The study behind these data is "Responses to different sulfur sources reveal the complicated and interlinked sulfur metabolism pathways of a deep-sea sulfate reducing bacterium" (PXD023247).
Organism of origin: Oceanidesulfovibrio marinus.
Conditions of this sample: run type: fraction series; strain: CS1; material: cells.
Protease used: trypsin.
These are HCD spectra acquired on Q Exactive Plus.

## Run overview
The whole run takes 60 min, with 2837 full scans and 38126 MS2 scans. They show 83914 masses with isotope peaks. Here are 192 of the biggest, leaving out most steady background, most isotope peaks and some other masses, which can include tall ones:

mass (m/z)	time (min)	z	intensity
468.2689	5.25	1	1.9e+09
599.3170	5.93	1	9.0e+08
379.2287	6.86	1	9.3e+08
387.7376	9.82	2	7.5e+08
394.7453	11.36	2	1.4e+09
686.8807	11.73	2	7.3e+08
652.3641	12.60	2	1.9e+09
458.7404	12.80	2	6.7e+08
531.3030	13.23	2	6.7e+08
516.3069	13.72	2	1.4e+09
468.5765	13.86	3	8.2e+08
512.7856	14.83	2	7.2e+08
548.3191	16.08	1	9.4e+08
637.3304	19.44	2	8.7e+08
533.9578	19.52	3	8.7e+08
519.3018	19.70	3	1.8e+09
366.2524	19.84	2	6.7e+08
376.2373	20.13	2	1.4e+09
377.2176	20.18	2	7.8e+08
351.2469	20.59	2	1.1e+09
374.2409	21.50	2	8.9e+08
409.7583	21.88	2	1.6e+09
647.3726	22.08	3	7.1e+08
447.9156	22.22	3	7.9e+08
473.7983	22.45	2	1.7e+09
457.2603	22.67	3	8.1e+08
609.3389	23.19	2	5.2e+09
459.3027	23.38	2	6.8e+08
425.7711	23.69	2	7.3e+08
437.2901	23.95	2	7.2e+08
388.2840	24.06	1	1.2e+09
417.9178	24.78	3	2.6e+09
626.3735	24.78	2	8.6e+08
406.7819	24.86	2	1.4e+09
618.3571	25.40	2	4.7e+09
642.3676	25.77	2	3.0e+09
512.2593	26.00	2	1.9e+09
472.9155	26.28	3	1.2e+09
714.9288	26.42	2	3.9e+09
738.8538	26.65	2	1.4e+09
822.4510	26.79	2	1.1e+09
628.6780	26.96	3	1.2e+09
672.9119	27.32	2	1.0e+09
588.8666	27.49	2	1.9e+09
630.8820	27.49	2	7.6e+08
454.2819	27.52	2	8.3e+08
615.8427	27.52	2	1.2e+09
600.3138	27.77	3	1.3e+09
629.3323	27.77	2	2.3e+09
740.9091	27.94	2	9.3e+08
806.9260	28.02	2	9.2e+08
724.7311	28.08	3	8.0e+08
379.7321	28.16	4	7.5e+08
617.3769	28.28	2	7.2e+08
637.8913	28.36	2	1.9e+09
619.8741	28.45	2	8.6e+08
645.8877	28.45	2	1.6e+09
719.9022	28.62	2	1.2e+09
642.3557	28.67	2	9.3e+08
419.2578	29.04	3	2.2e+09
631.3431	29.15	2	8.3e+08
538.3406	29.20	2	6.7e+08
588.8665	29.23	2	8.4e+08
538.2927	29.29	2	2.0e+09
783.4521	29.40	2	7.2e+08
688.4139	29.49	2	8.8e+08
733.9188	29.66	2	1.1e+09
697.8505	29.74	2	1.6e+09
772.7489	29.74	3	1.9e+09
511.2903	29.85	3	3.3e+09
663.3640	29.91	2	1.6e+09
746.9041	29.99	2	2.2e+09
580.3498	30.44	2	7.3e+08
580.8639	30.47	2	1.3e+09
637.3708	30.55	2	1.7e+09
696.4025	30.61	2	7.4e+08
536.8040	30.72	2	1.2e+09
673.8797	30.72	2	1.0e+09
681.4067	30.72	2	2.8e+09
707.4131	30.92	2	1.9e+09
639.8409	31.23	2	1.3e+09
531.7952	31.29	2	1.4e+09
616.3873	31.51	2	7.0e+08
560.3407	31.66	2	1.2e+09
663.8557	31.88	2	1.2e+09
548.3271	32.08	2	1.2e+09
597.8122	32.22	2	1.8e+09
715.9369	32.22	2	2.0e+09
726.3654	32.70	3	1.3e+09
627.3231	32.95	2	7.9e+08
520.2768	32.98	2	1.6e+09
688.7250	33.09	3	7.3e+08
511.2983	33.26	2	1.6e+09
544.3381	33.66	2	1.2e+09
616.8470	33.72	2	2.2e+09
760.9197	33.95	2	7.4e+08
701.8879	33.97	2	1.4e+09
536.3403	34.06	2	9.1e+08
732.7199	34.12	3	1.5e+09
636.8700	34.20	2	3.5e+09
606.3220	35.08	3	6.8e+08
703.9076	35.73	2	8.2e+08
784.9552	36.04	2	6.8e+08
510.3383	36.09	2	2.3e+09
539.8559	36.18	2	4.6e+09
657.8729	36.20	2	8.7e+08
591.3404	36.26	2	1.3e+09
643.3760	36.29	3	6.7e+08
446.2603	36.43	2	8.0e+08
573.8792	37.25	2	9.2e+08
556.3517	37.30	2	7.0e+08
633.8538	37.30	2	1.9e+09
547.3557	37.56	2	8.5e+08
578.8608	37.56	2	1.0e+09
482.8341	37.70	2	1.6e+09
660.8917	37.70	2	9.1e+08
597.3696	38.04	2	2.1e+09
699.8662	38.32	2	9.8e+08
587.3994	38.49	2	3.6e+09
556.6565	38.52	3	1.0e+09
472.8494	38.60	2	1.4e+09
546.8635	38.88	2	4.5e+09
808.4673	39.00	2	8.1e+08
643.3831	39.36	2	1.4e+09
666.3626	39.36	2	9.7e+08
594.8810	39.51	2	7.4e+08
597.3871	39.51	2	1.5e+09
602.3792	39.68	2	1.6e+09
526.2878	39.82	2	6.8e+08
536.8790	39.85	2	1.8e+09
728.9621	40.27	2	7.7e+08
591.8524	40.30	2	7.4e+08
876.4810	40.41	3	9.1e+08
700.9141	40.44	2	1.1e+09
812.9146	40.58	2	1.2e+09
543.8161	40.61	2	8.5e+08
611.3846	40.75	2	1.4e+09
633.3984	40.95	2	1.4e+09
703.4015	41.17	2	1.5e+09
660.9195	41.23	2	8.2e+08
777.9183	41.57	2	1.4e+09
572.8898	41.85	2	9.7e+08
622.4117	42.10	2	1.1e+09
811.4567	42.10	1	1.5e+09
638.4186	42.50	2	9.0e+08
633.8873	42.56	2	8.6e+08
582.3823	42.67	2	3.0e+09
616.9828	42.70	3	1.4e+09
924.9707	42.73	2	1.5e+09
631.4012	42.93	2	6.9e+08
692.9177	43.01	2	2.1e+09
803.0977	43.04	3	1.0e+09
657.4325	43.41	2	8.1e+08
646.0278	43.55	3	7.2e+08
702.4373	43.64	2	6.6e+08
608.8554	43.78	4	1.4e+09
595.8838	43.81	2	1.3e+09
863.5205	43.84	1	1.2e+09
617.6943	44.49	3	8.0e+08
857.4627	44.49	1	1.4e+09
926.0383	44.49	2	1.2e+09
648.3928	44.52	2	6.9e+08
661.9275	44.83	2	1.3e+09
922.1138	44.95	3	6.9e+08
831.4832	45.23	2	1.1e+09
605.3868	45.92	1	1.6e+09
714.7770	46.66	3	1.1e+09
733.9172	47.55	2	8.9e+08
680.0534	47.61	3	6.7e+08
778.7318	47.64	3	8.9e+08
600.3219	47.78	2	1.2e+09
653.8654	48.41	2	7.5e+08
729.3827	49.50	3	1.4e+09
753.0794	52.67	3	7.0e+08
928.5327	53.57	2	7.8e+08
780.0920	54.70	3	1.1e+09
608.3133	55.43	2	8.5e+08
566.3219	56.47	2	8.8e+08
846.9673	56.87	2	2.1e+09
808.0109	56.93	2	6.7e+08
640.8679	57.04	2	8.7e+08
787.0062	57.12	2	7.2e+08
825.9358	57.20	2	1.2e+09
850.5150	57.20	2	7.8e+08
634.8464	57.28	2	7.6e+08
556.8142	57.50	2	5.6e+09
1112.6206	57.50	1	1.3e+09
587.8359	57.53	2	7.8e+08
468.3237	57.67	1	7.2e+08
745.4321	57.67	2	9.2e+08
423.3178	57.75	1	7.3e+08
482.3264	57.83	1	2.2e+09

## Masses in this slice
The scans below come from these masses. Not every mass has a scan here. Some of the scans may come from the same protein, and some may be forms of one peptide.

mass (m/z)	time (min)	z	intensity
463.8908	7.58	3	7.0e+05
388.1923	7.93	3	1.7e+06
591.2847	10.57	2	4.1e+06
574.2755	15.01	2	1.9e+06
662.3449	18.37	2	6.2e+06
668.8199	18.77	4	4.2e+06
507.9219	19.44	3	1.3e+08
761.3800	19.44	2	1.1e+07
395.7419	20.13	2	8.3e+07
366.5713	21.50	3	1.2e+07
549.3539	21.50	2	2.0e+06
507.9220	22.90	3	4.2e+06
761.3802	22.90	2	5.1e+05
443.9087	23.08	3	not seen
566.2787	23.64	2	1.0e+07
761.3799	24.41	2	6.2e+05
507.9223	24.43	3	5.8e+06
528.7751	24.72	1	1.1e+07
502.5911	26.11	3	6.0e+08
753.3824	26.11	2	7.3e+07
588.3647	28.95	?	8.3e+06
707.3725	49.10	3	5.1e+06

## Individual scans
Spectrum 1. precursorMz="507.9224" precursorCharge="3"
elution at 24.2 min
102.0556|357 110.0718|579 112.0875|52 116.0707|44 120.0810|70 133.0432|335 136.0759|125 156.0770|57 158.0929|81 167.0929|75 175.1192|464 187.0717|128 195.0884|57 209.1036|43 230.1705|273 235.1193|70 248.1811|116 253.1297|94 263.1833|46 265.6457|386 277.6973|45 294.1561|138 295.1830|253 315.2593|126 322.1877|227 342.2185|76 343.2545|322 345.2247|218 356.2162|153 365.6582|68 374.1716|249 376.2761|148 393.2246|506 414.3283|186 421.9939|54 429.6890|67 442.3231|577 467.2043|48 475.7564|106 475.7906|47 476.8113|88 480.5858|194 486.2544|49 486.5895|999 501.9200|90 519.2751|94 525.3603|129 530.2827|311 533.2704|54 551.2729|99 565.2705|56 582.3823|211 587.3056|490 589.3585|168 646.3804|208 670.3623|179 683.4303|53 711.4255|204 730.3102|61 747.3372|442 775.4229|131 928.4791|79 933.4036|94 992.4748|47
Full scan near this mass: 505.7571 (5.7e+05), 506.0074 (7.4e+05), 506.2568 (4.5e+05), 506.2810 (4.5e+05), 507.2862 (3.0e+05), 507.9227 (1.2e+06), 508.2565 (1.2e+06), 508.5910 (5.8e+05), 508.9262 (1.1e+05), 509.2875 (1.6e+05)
Sequences that fit: {"[TMT6plex]-IVM[Oxidation]GEC[Carbamidomethyl]GHAFR": "high"}
Labelled peaks: 102.06 (imm(E)) | 110.07 (imm(H)) | 112.09 (imm(R-NH3)) | 120.08 (imm(F)) | 133.04 (imm(C(cam))) | 158.09 (y1-NH3) | 167.09 (internal GH-CO) | 175.12 (y1) | 187.07 (internal GE) | 195.09 (internal GH) | 209.10 (internal HA) | 230.17 (whole tag) | 265.65 (y4(2+)) | 294.16 (y5(2+)) | 315.26 (a1) | 322.19 (y2) | 343.25 (b1) | 365.66 (y6-NH3(2+)) | 374.17 (y6(2+)) | 393.22 (y3) | 414.33 (a2) | 429.69 (y7-H2O(2+)) | 442.32 (b2) | 467.20 (y8(2+)) | 486.59 (p-CH4SO(3+)) | 501.92 (p-H2O(3+)) | 525.36 (b3-CH4SO) | 530.28 (y4) | 565.27 (b8(2+)) | 582.38 (b4-CH4SO) | 587.31 (y5) | 589.36 (b3) | 646.38 (b4) | 711.43 (b5-CH4SO) | 730.31 (y6-NH3) | 747.34 (y6) | 775.42 (b5) | 928.48 (b7-CH4SO) | 933.40 (y8) | 992.47 (b7)

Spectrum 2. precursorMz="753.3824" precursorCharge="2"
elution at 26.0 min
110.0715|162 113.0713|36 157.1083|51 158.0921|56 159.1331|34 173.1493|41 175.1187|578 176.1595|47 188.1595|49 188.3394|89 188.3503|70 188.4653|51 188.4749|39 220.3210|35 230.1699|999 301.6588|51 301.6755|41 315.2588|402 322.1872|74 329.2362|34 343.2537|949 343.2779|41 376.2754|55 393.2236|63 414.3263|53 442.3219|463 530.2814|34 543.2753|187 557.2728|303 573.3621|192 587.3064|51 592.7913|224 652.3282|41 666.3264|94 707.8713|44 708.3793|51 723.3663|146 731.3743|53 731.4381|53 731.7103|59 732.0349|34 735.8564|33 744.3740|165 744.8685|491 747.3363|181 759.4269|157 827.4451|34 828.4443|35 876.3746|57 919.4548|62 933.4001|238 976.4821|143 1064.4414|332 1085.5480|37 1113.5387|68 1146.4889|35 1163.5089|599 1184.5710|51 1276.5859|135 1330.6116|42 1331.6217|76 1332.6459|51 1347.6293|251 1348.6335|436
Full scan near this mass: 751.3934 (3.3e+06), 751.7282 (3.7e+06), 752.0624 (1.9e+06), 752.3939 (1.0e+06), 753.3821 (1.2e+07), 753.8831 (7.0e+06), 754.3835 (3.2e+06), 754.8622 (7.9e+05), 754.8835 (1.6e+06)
Against scan 1, the neutral mass is about 16.00 Da lighter. Recurring here: that scan's b2, y1, y2, y3, y4, y5, y6 and y8. Shifted by that mass, divided by the ion's charge: that scan's b3 to 573.36, b5 to 759.43, b7 to 976.48, b8(2+) to 557.27.
Sequences that fit: {"[TMT6plex]-IVMGEC[Carbamidomethyl]GHAFR": "high"}
Labelled peaks: 110.07 (imm(H)) | 157.11 (y1-H2O) | 158.09 (y1-NH3) | 175.12 (y1) | 230.17 (whole tag) | 315.26 (a1) | 322.19 (y2) | 343.25 (b1) | 393.22 (y3) | 414.33 (a2) | 442.32 (b2) | 530.28 (y4) | 557.27 (b8(2+)) | 573.36 (b3) | 587.31 (y5) | 592.79 (b9(2+)) | 666.33 (b10(2+)) | 744.37 (p-H2O(2+)) | 744.87 (p-NH3(2+)) | 747.34 (y6) | 759.43 (b5) | 876.37 (y7) | 919.45 (b6) | 933.40 (y8) | 976.48 (b7) | 1064.44 (y9) | 1085.55 (a8) | 1113.54 (b8) | 1146.49 (y10-NH3) | 1163.51 (y10) | 1184.57 (b9)

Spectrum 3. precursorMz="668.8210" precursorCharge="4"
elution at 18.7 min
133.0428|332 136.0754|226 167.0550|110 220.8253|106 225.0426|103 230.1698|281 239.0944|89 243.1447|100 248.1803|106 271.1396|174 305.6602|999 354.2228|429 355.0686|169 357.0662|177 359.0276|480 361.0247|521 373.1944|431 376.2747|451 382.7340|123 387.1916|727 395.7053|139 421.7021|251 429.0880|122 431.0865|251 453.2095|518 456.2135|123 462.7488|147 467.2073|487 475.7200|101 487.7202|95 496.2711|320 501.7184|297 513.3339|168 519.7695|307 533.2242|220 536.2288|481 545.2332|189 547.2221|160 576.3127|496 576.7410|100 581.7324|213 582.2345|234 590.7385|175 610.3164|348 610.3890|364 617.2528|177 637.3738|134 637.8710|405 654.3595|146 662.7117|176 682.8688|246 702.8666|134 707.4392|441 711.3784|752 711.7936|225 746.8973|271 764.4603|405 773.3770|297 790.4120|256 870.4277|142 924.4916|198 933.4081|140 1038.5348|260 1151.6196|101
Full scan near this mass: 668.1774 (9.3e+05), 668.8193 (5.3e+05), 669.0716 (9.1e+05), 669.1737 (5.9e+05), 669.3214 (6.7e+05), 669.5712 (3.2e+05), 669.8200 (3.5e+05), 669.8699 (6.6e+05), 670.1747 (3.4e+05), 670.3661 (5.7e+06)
Sequences that fit: {"[TMT6plex]-EHNYC[Carbamidomethyl]C[Carbamidomethyl]SAGGGVINC[Carbamidomethyl]GPPHK[TMT6plex]": "high"}
Labelled peaks: 133.04 (imm(C(cam))) | 136.08 (imm(Y)) | 230.17 (whole tag) | 271.14 (internal GGGV) | 305.66 (b3(2+)) | 354.22 (y4(2+)) | 376.27 (y1) | 382.73 (y5(2+)) | 387.19 (b4(2+)) | 462.75 (y6(2+)) | 467.21 (b5(2+)) | 496.27 (b2) | 513.33 (y2) | 519.77 (y7(2+)) | 547.22 (b6(2+)) | 576.31 (y8(2+)) | 581.73 (b7-H2O(2+)) | 582.23 (b7-H2O(2+) isotope) | 590.74 (b7(2+)) | 610.32 (b3) | 610.39 (y3) | 617.25 (b8-H2O(2+)) | 654.36 (y10(2+)) | 682.87 (y11(2+)) | 702.87 (y12-NH3(2+)) | 707.44 (y4) | 711.38 (y12(2+)) | 711.79 (b11(2+)) | 746.90 (y13(2+)) | 764.46 (y5) | 773.38 (b4) | 790.41 (y14(2+)) | 870.43 (y15(2+)) | 924.49 (y6) | 933.41 (b5) | 1038.53 (y7) | 1151.62 (y8)

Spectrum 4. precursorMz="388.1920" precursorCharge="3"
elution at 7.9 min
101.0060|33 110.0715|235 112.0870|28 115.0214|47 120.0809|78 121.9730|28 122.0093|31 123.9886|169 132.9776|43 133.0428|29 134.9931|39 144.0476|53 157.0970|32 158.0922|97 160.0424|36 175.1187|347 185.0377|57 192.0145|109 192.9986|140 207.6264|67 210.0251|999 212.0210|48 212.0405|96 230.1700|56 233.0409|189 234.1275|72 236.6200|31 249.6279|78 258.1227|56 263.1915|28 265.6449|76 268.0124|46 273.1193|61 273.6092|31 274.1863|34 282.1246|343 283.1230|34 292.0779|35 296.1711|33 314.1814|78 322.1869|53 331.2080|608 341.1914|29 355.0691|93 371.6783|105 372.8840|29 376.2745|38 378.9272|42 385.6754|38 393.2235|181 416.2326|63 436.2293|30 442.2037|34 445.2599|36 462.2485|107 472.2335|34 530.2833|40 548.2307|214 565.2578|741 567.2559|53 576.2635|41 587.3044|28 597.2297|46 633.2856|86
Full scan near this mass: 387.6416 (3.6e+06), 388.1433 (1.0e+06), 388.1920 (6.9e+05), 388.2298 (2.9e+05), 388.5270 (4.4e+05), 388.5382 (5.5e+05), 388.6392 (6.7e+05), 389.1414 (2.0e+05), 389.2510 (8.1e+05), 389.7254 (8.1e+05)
Against scan 2, the neutral mass is about 343.20 Da lighter. Shared peaks include scan 2's y1, y2, y3, y4 and y5. Moved by the same mass, divided by the ion's charge: that scan's b5 to 416.23 (b2 here), b6 to 576.26 (b3 here), b7 to 633.29 (b4 here), b8(2+) to 385.68 (b5(2+) here).
Sequences that fit: {"[TMT6plex]-GEC[Carbamidomethyl]GHAFR": "high"}
Labelled peaks: 110.07 (imm(H)) | 112.09 (imm(R-NH3)) | 120.08 (imm(F)) | 133.04 (imm(C(cam))) | 158.09 (y1-NH3) | 175.12 (y1) | 230.17 (whole tag) | 265.64 (y4(2+)) | 322.19 (y2) | 385.68 (b5(2+)) | 393.22 (y3) | 416.23 (b2) | 530.28 (y4) | 576.26 (b3) | 587.30 (y5) | 633.29 (b4)

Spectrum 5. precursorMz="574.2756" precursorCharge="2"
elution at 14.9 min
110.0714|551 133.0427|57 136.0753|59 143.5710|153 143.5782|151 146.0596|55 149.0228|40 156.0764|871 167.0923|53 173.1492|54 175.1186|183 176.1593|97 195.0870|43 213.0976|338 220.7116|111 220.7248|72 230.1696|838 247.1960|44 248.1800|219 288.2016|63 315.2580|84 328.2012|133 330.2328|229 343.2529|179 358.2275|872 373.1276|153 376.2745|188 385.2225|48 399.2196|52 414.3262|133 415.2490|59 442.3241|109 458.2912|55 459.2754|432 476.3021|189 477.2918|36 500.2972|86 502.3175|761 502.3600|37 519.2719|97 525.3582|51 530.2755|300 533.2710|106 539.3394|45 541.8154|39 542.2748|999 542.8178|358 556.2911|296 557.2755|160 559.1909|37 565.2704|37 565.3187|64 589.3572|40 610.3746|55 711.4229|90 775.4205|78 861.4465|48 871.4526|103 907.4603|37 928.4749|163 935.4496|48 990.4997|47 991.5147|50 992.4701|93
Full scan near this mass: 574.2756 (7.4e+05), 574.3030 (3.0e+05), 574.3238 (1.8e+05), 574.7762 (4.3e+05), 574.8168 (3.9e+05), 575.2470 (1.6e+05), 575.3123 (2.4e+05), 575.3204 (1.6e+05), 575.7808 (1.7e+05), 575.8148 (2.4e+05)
Compared with scan 1, this peptide measures about 374.21 Da lighter. Shared peaks include scan 1's b1, b2, b3, b5 and b7. Shifted by that mass: scan 1's y4 to 156.08 (y1 here), y5 to 213.10 (y2 here), y6 to 373.13 (y3 here), y8 to 559.19 (y5 here).
Sequences that fit: {"[TMT6plex]-IVM[Oxidation]GEC[Carbamidomethyl]GH": "high"}
Labelled peaks: 110.07 (imm(H)) | 133.04 (imm(C(cam))) | 156.08 (y1) | 195.09 (y2-H2O) | 213.10 (y2) | 230.17 (whole tag) | 315.26 (a1) | 343.25 (b1) | 373.13 (y3) | 414.33 (a2) | 442.32 (b2) | 525.36 (b3-CH4SO) | 542.27 (p-CH4SO(2+)) | 559.19 (y5) | 565.27 (p-H2O(2+)) | 589.36 (b3) | 711.42 (b5-CH4SO) | 775.42 (b5) | 871.45 (b6-CH4SO) | 907.46 (a6) | 928.47 (b7-CH4SO) | 935.45 (b6) | 992.47 (b7)

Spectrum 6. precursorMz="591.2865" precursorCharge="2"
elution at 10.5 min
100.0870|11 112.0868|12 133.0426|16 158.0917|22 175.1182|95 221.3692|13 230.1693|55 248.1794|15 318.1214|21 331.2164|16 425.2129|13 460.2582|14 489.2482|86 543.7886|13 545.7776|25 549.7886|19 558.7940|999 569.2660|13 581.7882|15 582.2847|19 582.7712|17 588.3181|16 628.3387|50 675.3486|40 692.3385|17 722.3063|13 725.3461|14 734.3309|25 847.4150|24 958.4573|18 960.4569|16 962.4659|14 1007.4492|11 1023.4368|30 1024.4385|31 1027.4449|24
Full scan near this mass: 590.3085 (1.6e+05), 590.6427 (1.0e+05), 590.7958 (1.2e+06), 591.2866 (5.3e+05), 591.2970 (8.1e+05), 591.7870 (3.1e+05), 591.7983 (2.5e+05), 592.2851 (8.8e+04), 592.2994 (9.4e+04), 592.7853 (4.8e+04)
Sequences that fit: {"[TMT6plex]-TEC[Carbamidomethyl]NLC[Carbamidomethyl]R": "fairly high"}
Labelled peaks: 112.09 (imm(R-NH3)) | 133.04 (imm(C(cam))) | 158.09 (y1-NH3) | 175.12 (y1) | 230.17 (whole tag) | 318.12 (y2-NH3) | 331.22 (b1) | 460.26 (b2) | 582.77 (p-NH3(2+)) | 722.31 (y5) | 734.33 (b4) | 847.42 (b5) | 1007.45 (b6)

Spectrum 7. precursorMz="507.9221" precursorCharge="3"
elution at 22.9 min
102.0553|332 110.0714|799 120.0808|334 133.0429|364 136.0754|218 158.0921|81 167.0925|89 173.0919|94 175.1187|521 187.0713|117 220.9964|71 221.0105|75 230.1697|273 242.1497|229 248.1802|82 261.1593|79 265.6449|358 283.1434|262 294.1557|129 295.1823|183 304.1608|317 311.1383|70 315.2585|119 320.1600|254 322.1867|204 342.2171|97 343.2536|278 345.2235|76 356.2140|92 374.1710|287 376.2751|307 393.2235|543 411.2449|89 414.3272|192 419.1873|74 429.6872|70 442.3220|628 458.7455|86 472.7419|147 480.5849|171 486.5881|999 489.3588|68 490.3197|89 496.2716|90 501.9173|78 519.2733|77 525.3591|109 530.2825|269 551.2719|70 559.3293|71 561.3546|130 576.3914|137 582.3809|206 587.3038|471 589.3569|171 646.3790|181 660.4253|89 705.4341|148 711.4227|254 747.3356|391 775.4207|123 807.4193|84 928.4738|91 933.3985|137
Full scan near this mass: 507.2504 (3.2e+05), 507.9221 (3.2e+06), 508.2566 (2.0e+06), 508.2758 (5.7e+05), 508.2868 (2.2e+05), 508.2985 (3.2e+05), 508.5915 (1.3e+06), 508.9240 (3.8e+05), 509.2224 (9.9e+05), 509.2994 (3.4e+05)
The same precursor as scan 1. Shared peaks include that scan's y3, y4, y4(2+), y5, y5(2+), y6, y6(2+) and y8.
Sequences that fit: {"[TMT6plex]-IVM[Oxidation]GEC[Carbamidomethyl]GHAFR": "high"}
Labelled peaks: 102.06 (imm(E)) | 110.07 (imm(H)) | 120.08 (imm(F)) | 133.04 (imm(C(cam))) | 158.09 (y1-NH3) | 175.12 (y1) | 187.07 (internal GE) | 230.17 (whole tag) | 265.64 (y4(2+)) | 294.16 (y5(2+)) | 315.26 (a1) | 322.19 (y2) | 343.25 (b1) | 374.17 (y6(2+)) | 393.22 (y3) | 414.33 (a2) | 429.69 (y7-H2O(2+)) | 442.32 (b2) | 486.59 (p-CH4SO(3+)) | 501.92 (p-H2O(3+)) | 525.36 (b3-CH4SO) | 530.28 (y4) | 582.38 (b4-CH4SO) | 587.30 (y5) | 589.36 (b3) | 646.38 (b4) | 711.42 (b5-CH4SO) | 747.34 (y6) | 775.42 (b5) | 928.47 (b7-CH4SO) | 933.40 (y8)

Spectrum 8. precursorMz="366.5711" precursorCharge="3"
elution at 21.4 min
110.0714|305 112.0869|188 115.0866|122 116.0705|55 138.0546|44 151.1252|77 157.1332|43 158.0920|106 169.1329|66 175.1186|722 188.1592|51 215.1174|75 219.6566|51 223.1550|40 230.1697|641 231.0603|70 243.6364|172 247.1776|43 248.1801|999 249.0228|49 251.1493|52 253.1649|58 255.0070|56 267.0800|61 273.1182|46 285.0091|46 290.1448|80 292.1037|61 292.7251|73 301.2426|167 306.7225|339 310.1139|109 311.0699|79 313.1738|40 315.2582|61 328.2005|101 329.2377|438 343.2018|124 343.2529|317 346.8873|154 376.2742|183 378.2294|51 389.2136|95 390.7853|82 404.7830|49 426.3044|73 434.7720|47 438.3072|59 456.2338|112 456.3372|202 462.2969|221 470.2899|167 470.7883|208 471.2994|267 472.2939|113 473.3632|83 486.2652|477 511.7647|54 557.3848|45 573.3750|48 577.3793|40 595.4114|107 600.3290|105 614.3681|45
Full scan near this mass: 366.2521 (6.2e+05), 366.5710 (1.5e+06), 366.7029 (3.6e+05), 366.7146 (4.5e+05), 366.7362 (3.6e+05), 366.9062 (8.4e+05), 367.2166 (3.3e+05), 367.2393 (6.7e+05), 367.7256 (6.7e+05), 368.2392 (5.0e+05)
Sequences that fit: {"[TMT6plex]-LLRPVDR": "high"}
Labelled peaks: 112.09 (imm(R-NH3)) | 158.09 (y1-NH3) | 175.12 (y1) | 230.17 (whole tag) | 243.64 (y4(2+)) | 273.12 (y2-NH3) | 290.14 (y2) | 306.72 (b3(2+)) | 313.17 (y5-NH3(2+)) | 315.26 (a1) | 343.25 (b1) | 378.23 (y6(2+)) | 389.21 (y3) | 404.78 (b5(2+)) | 456.34 (b2) | 462.30 (b6(2+)) | 486.27 (y4) | 595.41 (b3-NH3)

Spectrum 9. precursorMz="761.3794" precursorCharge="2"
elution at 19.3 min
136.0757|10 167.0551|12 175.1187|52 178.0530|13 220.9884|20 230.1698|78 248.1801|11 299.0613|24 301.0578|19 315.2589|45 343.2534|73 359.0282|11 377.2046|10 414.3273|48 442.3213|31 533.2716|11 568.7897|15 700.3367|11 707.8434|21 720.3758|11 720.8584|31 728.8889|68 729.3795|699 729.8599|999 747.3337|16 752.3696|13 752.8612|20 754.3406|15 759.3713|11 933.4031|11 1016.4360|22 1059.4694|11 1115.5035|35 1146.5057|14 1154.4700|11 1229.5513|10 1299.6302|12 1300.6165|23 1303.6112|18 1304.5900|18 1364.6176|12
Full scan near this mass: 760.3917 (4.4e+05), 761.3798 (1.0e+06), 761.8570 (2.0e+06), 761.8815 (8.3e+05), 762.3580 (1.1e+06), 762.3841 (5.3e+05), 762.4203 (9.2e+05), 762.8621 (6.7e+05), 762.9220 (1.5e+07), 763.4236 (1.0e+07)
Same neutral mass as scan 7, in a different charge state, but 4 min earlier. Shared peaks include that scan's b1, b2, y1, y6 and y8.
Sequences that fit: {"[TMT6plex]-IVM[Oxidation]GEC[Carbamidomethyl]GHAFR": "fairly high"}
Labelled peaks: 175.12 (y1) | 230.17 (whole tag) | 315.26 (a1) | 343.25 (b1) | 414.33 (a2) | 442.32 (b2) | 729.38 (p-CH4SO(2+)) | 747.33 (y6) | 752.37 (p-H2O(2+)) | 752.86 (p-NH3(2+)) | 933.40 (y8) | 1016.44 (y9-CH4SO) | 1115.50 (y10-CH4SO)

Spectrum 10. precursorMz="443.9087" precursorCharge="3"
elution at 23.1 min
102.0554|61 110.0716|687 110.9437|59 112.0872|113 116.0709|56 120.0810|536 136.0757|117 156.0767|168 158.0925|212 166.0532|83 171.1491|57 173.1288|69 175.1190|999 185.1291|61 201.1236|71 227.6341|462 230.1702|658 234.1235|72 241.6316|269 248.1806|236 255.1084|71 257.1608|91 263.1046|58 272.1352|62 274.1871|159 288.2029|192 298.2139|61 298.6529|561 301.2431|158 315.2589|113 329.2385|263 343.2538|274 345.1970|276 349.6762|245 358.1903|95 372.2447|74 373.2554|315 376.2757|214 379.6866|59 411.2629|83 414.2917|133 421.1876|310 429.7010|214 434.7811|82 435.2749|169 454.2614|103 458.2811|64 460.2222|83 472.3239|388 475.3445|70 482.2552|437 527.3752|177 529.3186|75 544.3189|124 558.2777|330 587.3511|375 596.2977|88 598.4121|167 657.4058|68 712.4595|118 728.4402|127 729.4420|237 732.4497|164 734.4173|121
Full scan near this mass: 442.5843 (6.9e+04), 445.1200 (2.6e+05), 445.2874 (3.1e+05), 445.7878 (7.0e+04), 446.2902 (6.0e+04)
Sequences that fit: {"[TMT6plex]-DHNFDVVVR": "high"}
Labelled peaks: 110.07 (imm(H)) | 112.09 (imm(R-NH3)) | 120.08 (imm(F)) | 158.09 (y1-NH3) | 175.12 (y1) | 230.17 (whole tag) | 241.63 (b2(2+)) | 257.16 (y2-NH3) | 263.10 (internal FD) | 274.19 (y2) | 298.21 (internal VVV) | 298.65 (b3(2+)) | 345.20 (b1) | 373.26 (y3) | 421.19 (b5-NH3(2+)) | 429.70 (b5(2+)) | 454.26 (a2) | 472.32 (y4) | 482.26 (b2) | 587.35 (y5) | 596.30 (b3) | 734.42 (y6)

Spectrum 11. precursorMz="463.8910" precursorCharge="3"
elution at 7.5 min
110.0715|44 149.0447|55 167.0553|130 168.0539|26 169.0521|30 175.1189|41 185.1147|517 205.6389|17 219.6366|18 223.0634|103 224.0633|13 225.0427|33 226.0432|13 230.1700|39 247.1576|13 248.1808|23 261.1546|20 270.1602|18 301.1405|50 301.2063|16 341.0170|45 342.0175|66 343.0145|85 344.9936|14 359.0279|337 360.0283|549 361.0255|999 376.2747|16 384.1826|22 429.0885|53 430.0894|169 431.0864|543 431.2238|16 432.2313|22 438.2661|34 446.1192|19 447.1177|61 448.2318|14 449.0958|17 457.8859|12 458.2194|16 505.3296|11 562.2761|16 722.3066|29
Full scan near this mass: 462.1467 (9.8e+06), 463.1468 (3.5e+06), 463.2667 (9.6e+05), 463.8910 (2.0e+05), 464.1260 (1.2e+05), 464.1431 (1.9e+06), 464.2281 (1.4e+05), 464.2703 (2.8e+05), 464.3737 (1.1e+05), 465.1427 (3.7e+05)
Sequences that fit: {"[TMT6plex]-AHTEC[Carbamidomethyl]NLC[Carbamidomethyl]R": "fairly high"}
Labelled peaks: 110.07 (imm(H)) | 175.12 (y1) | 219.64 (b2(2+)) | 230.17 (whole tag) | 261.15 (b3-H2O(2+)) | 270.16 (b3(2+)) | 301.21 (b1) | 438.27 (b2) | 448.23 (y3) | 457.89 (p-H2O(3+)) | 458.22 (p-NH3(3+)) | 562.28 (y4) | 722.31 (y5)

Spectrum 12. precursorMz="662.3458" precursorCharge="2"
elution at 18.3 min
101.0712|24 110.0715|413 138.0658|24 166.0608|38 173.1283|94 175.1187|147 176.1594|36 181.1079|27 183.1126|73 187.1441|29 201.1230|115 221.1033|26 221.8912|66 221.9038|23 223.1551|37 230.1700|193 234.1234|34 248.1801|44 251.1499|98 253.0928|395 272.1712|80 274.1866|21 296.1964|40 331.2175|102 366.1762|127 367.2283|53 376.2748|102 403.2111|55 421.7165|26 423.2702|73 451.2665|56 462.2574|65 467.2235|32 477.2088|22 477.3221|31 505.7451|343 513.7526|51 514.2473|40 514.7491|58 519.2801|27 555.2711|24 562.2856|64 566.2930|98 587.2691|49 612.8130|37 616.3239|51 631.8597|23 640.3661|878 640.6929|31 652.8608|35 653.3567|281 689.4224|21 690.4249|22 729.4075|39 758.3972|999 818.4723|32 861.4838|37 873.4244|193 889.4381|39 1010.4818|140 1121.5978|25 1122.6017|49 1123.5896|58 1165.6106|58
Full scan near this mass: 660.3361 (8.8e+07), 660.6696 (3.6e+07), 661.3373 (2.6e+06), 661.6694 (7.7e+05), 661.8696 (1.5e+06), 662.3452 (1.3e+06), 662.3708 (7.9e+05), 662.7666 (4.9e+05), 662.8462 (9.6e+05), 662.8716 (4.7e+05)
Sequences that fit: {"VTIHDPC[Carbamidomethyl]NIVR": "high"}
Labelled peaks: 110.07 (imm(H)) | 173.13 (a2) | 175.12 (y1) | 183.11 (b2-H2O) | 201.12 (b2) | 223.16 (internal IH-CO) | 251.15 (internal IH) | 253.09 (internal HD) | 274.19 (y2) | 296.20 (b3-H2O) | 366.18 (internal IHD) | 423.27 (a4) | 451.27 (b4) | 467.22 (internal TIHD) | 505.75 (y8(2+)) | 562.29 (y9(2+)) | 566.29 (b5) | 612.81 (y10(2+)) | 758.40 (y6) | 873.42 (y7) | 1010.48 (y8)

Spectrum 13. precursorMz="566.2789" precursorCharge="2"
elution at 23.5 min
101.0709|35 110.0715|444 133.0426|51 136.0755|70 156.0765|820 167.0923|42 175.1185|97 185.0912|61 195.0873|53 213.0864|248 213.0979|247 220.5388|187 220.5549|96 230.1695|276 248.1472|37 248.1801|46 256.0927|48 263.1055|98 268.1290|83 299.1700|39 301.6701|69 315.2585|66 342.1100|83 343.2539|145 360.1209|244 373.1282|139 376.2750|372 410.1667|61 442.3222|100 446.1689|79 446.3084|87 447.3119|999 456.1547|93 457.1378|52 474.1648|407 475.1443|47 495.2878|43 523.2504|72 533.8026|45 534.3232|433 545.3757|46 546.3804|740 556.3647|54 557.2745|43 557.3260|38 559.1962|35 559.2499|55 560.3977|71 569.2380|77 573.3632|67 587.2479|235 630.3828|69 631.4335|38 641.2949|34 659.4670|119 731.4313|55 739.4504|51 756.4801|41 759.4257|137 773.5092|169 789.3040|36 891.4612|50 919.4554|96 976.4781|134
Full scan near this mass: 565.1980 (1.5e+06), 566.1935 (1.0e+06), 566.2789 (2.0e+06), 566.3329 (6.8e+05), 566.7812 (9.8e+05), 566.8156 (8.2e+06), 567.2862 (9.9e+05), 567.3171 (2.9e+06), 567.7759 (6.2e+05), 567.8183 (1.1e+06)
Compared with scan 5, the neutral mass is about 15.99 Da lighter. Recurring here: that scan's b1, b2, y1, y2, y3 and y5. Moved by the same mass: scan 5's b3 to 573.36, b5 to 759.43, b6 to 919.46, b7 to 976.48.
Sequences that fit: {"[TMT6plex]-IVMGEC[Carbamidomethyl]GH": "high"}
Labelled peaks: 110.07 (imm(H)) | 133.04 (imm(C(cam))) | 156.08 (y1) | 195.09 (y2-H2O) | 213.10 (y2) | 230.17 (whole tag) | 315.26 (a1) | 343.25 (b1) | 373.13 (y3) | 442.32 (b2) | 557.27 (p-H2O(2+)) | 559.20 (y5) | 573.36 (b3) | 630.38 (b4) | 731.43 (a5) | 759.43 (b5) | 789.30 (y7) | 891.46 (a6) | 919.46 (b6) | 976.48 (b7)

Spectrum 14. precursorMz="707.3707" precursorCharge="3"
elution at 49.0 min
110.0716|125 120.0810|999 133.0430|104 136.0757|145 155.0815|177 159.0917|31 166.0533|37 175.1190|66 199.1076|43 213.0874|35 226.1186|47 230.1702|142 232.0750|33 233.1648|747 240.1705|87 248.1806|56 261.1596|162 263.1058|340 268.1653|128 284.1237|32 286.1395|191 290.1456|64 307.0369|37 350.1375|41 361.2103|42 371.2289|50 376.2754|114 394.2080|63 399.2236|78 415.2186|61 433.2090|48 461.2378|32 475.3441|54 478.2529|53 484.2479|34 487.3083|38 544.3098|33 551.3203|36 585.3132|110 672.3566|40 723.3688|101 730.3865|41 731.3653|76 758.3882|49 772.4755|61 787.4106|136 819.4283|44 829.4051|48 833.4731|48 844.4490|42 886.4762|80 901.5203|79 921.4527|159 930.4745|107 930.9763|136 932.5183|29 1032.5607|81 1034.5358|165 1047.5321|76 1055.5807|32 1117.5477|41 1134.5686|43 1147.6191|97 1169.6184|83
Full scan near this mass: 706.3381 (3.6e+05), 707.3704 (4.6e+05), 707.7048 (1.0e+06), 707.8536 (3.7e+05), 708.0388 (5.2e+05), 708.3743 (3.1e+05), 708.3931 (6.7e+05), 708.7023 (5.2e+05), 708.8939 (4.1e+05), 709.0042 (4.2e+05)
Sequences that fit: {"FLGDIIYEHMEK[TMT6plex]PDAI": "high"}
Labelled peaks: 110.07 (imm(H)) | 120.08 (imm(F)) | 136.08 (imm(Y)) | 213.09 (internal PD) | 230.17 (whole tag) | 233.16 (a2) | 261.16 (b2) | 284.12 (internal PDA) | 286.14 (internal LGD) | 399.22 (internal LGDI) | 415.22 (y4) | 433.21 (b4) | 487.31 (internal EK[TMT6plex]) | 585.31 (y8(2+)) | 731.37 (y10(2+)) | 772.48 (y5) | 844.45 (y12(2+)) | 901.52 (y6) | 930.47 (y14(2+)) | 930.98 (y14(2+) isotope) | 1032.56 (y7) | 1169.62 (y8)

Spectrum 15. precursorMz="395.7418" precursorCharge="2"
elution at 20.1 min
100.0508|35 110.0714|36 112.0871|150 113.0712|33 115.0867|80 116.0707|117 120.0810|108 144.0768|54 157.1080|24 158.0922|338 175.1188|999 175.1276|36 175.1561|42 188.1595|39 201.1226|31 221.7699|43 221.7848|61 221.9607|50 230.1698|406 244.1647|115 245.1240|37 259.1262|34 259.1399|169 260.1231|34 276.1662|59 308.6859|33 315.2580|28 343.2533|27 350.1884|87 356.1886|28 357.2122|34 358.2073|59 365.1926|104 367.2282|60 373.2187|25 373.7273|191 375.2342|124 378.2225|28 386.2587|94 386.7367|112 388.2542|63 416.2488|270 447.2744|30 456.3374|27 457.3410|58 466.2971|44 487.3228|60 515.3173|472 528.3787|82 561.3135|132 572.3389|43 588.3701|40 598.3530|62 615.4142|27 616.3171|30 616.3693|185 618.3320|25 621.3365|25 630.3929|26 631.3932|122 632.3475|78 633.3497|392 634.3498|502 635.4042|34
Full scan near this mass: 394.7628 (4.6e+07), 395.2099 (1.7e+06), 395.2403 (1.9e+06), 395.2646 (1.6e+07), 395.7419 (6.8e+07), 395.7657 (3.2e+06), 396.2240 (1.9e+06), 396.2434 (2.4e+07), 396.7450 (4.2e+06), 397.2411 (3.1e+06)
Sequences that fit: no confident match

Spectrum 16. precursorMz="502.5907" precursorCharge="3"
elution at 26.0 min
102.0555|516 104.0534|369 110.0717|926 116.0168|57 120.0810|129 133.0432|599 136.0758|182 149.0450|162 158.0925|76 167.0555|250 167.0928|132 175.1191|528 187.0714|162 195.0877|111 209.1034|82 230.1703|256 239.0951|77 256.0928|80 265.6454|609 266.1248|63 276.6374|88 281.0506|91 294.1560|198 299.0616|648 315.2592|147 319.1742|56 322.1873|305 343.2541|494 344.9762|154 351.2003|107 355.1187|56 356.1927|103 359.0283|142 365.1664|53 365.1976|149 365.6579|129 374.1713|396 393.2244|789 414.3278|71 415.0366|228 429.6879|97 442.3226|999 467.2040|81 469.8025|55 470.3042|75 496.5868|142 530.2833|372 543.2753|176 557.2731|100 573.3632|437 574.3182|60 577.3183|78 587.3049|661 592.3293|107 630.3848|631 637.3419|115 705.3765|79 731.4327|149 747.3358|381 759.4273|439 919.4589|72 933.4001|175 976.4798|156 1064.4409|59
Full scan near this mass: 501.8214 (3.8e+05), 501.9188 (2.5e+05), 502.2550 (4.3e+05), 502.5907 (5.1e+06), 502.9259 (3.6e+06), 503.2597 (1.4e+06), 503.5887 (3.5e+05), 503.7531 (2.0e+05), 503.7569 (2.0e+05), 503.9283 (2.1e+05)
The same neutral mass as scan 2, at another charge and at about the same time. Recurring here: scan 2's y1, y2, y3, y4, y5, y6, y8 and y9.
Sequences that fit: {"[TMT6plex]-IVMGEC[Carbamidomethyl]GHAFR": "high"}
Labelled peaks: 102.06 (imm(E)) | 104.05 (imm(M)) | 110.07 (imm(H)) | 120.08 (imm(F)) | 133.04 (imm(C(cam))) | 158.09 (y1-NH3) | 167.09 (internal GH-CO) | 175.12 (y1) | 187.07 (internal GE) | 195.09 (internal GH) | 209.10 (internal HA) | 230.17 (whole tag) | 265.65 (y4(2+)) | 266.12 (internal GHA) | 294.16 (y5(2+)) | 315.26 (a1) | 322.19 (y2) | 343.25 (b1) | 355.12 (internal C[Carbamidomethyl]GH) | 365.66 (y6-NH3(2+)) | 374.17 (y6(2+)) | 393.22 (y3) | 414.33 (a2) | 429.69 (y7-H2O(2+)) | 442.32 (b2) | 467.20 (y8(2+)) | 496.59 (p-H2O(3+)) | 530.28 (y4) | 557.27 (b8(2+)) | 573.36 (b3) | 587.30 (y5) | 630.38 (b4) | 731.43 (a5) | 747.34 (y6) | 759.43 (b5) | 919.46 (b6) | 933.40 (y8) | 976.48 (b7) | 1064.44 (y9)

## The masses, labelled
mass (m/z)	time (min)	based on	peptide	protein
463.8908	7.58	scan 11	[TMT6plex]-AHTEC[Carbamidomethyl]NLC[Carbamidomethyl]R	(Fe-S)-binding protein (A0A6P1ZGE9)
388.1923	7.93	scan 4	[TMT6plex]-GEC[Carbamidomethyl]GHAFR	(Fe-S)-binding protein (A0A6P1ZGE9)
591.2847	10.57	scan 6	[TMT6plex]-TEC[Carbamidomethyl]NLC[Carbamidomethyl]R	(Fe-S)-binding protein (A0A6P1ZGE9)
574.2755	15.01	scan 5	[TMT6plex]-IVM[Oxidation]GEC[Carbamidomethyl]GH	(Fe-S)-binding protein (A0A6P1ZGE9)
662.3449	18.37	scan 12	VTIHDPC[Carbamidomethyl]NIVR	(Fe-S)-binding protein (A0A6P1ZGE9)
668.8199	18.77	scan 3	[TMT6plex]-EHNYC[Carbamidomethyl]C[Carbamidomethyl]SAGGGVINC[Carbamidomethyl]GPPHK[TMT6plex]	(Fe-S)-binding protein (A0A6P1ZGE9)
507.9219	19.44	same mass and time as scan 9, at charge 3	[TMT6plex]-IVM[Oxidation]GEC[Carbamidomethyl]GHAFR	(Fe-S)-binding protein (A0A6P1ZGE9)
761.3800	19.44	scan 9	[TMT6plex]-IVM[Oxidation]GEC[Carbamidomethyl]GHAFR	(Fe-S)-binding protein (A0A6P1ZGE9)
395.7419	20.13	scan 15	unassigned	-
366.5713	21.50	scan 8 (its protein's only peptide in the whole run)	[TMT6plex]-LLRPVDR	AlgX/AlgJ SGNH hydrolase-like domain-containing protein (A0A6P1ZL26) (rests on one peptide)
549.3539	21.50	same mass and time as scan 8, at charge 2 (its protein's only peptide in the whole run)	[TMT6plex]-LLRPVDR	AlgX/AlgJ SGNH hydrolase-like domain-containing protein (A0A6P1ZL26) (rests on one peptide)
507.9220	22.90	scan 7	[TMT6plex]-IVM[Oxidation]GEC[Carbamidomethyl]GHAFR	(Fe-S)-binding protein (A0A6P1ZGE9)
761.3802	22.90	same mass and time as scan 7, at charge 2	[TMT6plex]-IVM[Oxidation]GEC[Carbamidomethyl]GHAFR	(Fe-S)-binding protein (A0A6P1ZGE9)
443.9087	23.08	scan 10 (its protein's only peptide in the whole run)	[TMT6plex]-DHNFDVVVR	Flagellar motor protein MotB (A0A6P1ZLT1) (rests on one peptide)
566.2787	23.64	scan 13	[TMT6plex]-IVMGEC[Carbamidomethyl]GH	(Fe-S)-binding protein (A0A6P1ZGE9)
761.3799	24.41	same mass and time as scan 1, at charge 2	[TMT6plex]-IVM[Oxidation]GEC[Carbamidomethyl]GHAFR	(Fe-S)-binding protein (A0A6P1ZGE9)
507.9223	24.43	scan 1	[TMT6plex]-IVM[Oxidation]GEC[Carbamidomethyl]GHAFR	(Fe-S)-binding protein (A0A6P1ZGE9)
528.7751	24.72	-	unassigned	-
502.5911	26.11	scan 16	[TMT6plex]-IVMGEC[Carbamidomethyl]GHAFR	(Fe-S)-binding protein (A0A6P1ZGE9)
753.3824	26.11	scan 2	[TMT6plex]-IVMGEC[Carbamidomethyl]GHAFR	(Fe-S)-binding protein (A0A6P1ZGE9)
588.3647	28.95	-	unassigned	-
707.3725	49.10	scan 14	FLGDIIYEHMEK[TMT6plex]PDAI	(Fe-S)-binding protein (A0A6P1ZGE9)

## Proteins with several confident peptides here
- Scans 1, 2, 3, 4, 5, 6, 7, 9, 11, 12, 13, 14 and 16: 8 peptides of (Fe-S)-binding protein (DQK91_09065, A0A6P1ZGE9). These scans cover residues 114-122, 277-287, 332-342, 369-388 and 436-451 of its 451 residues.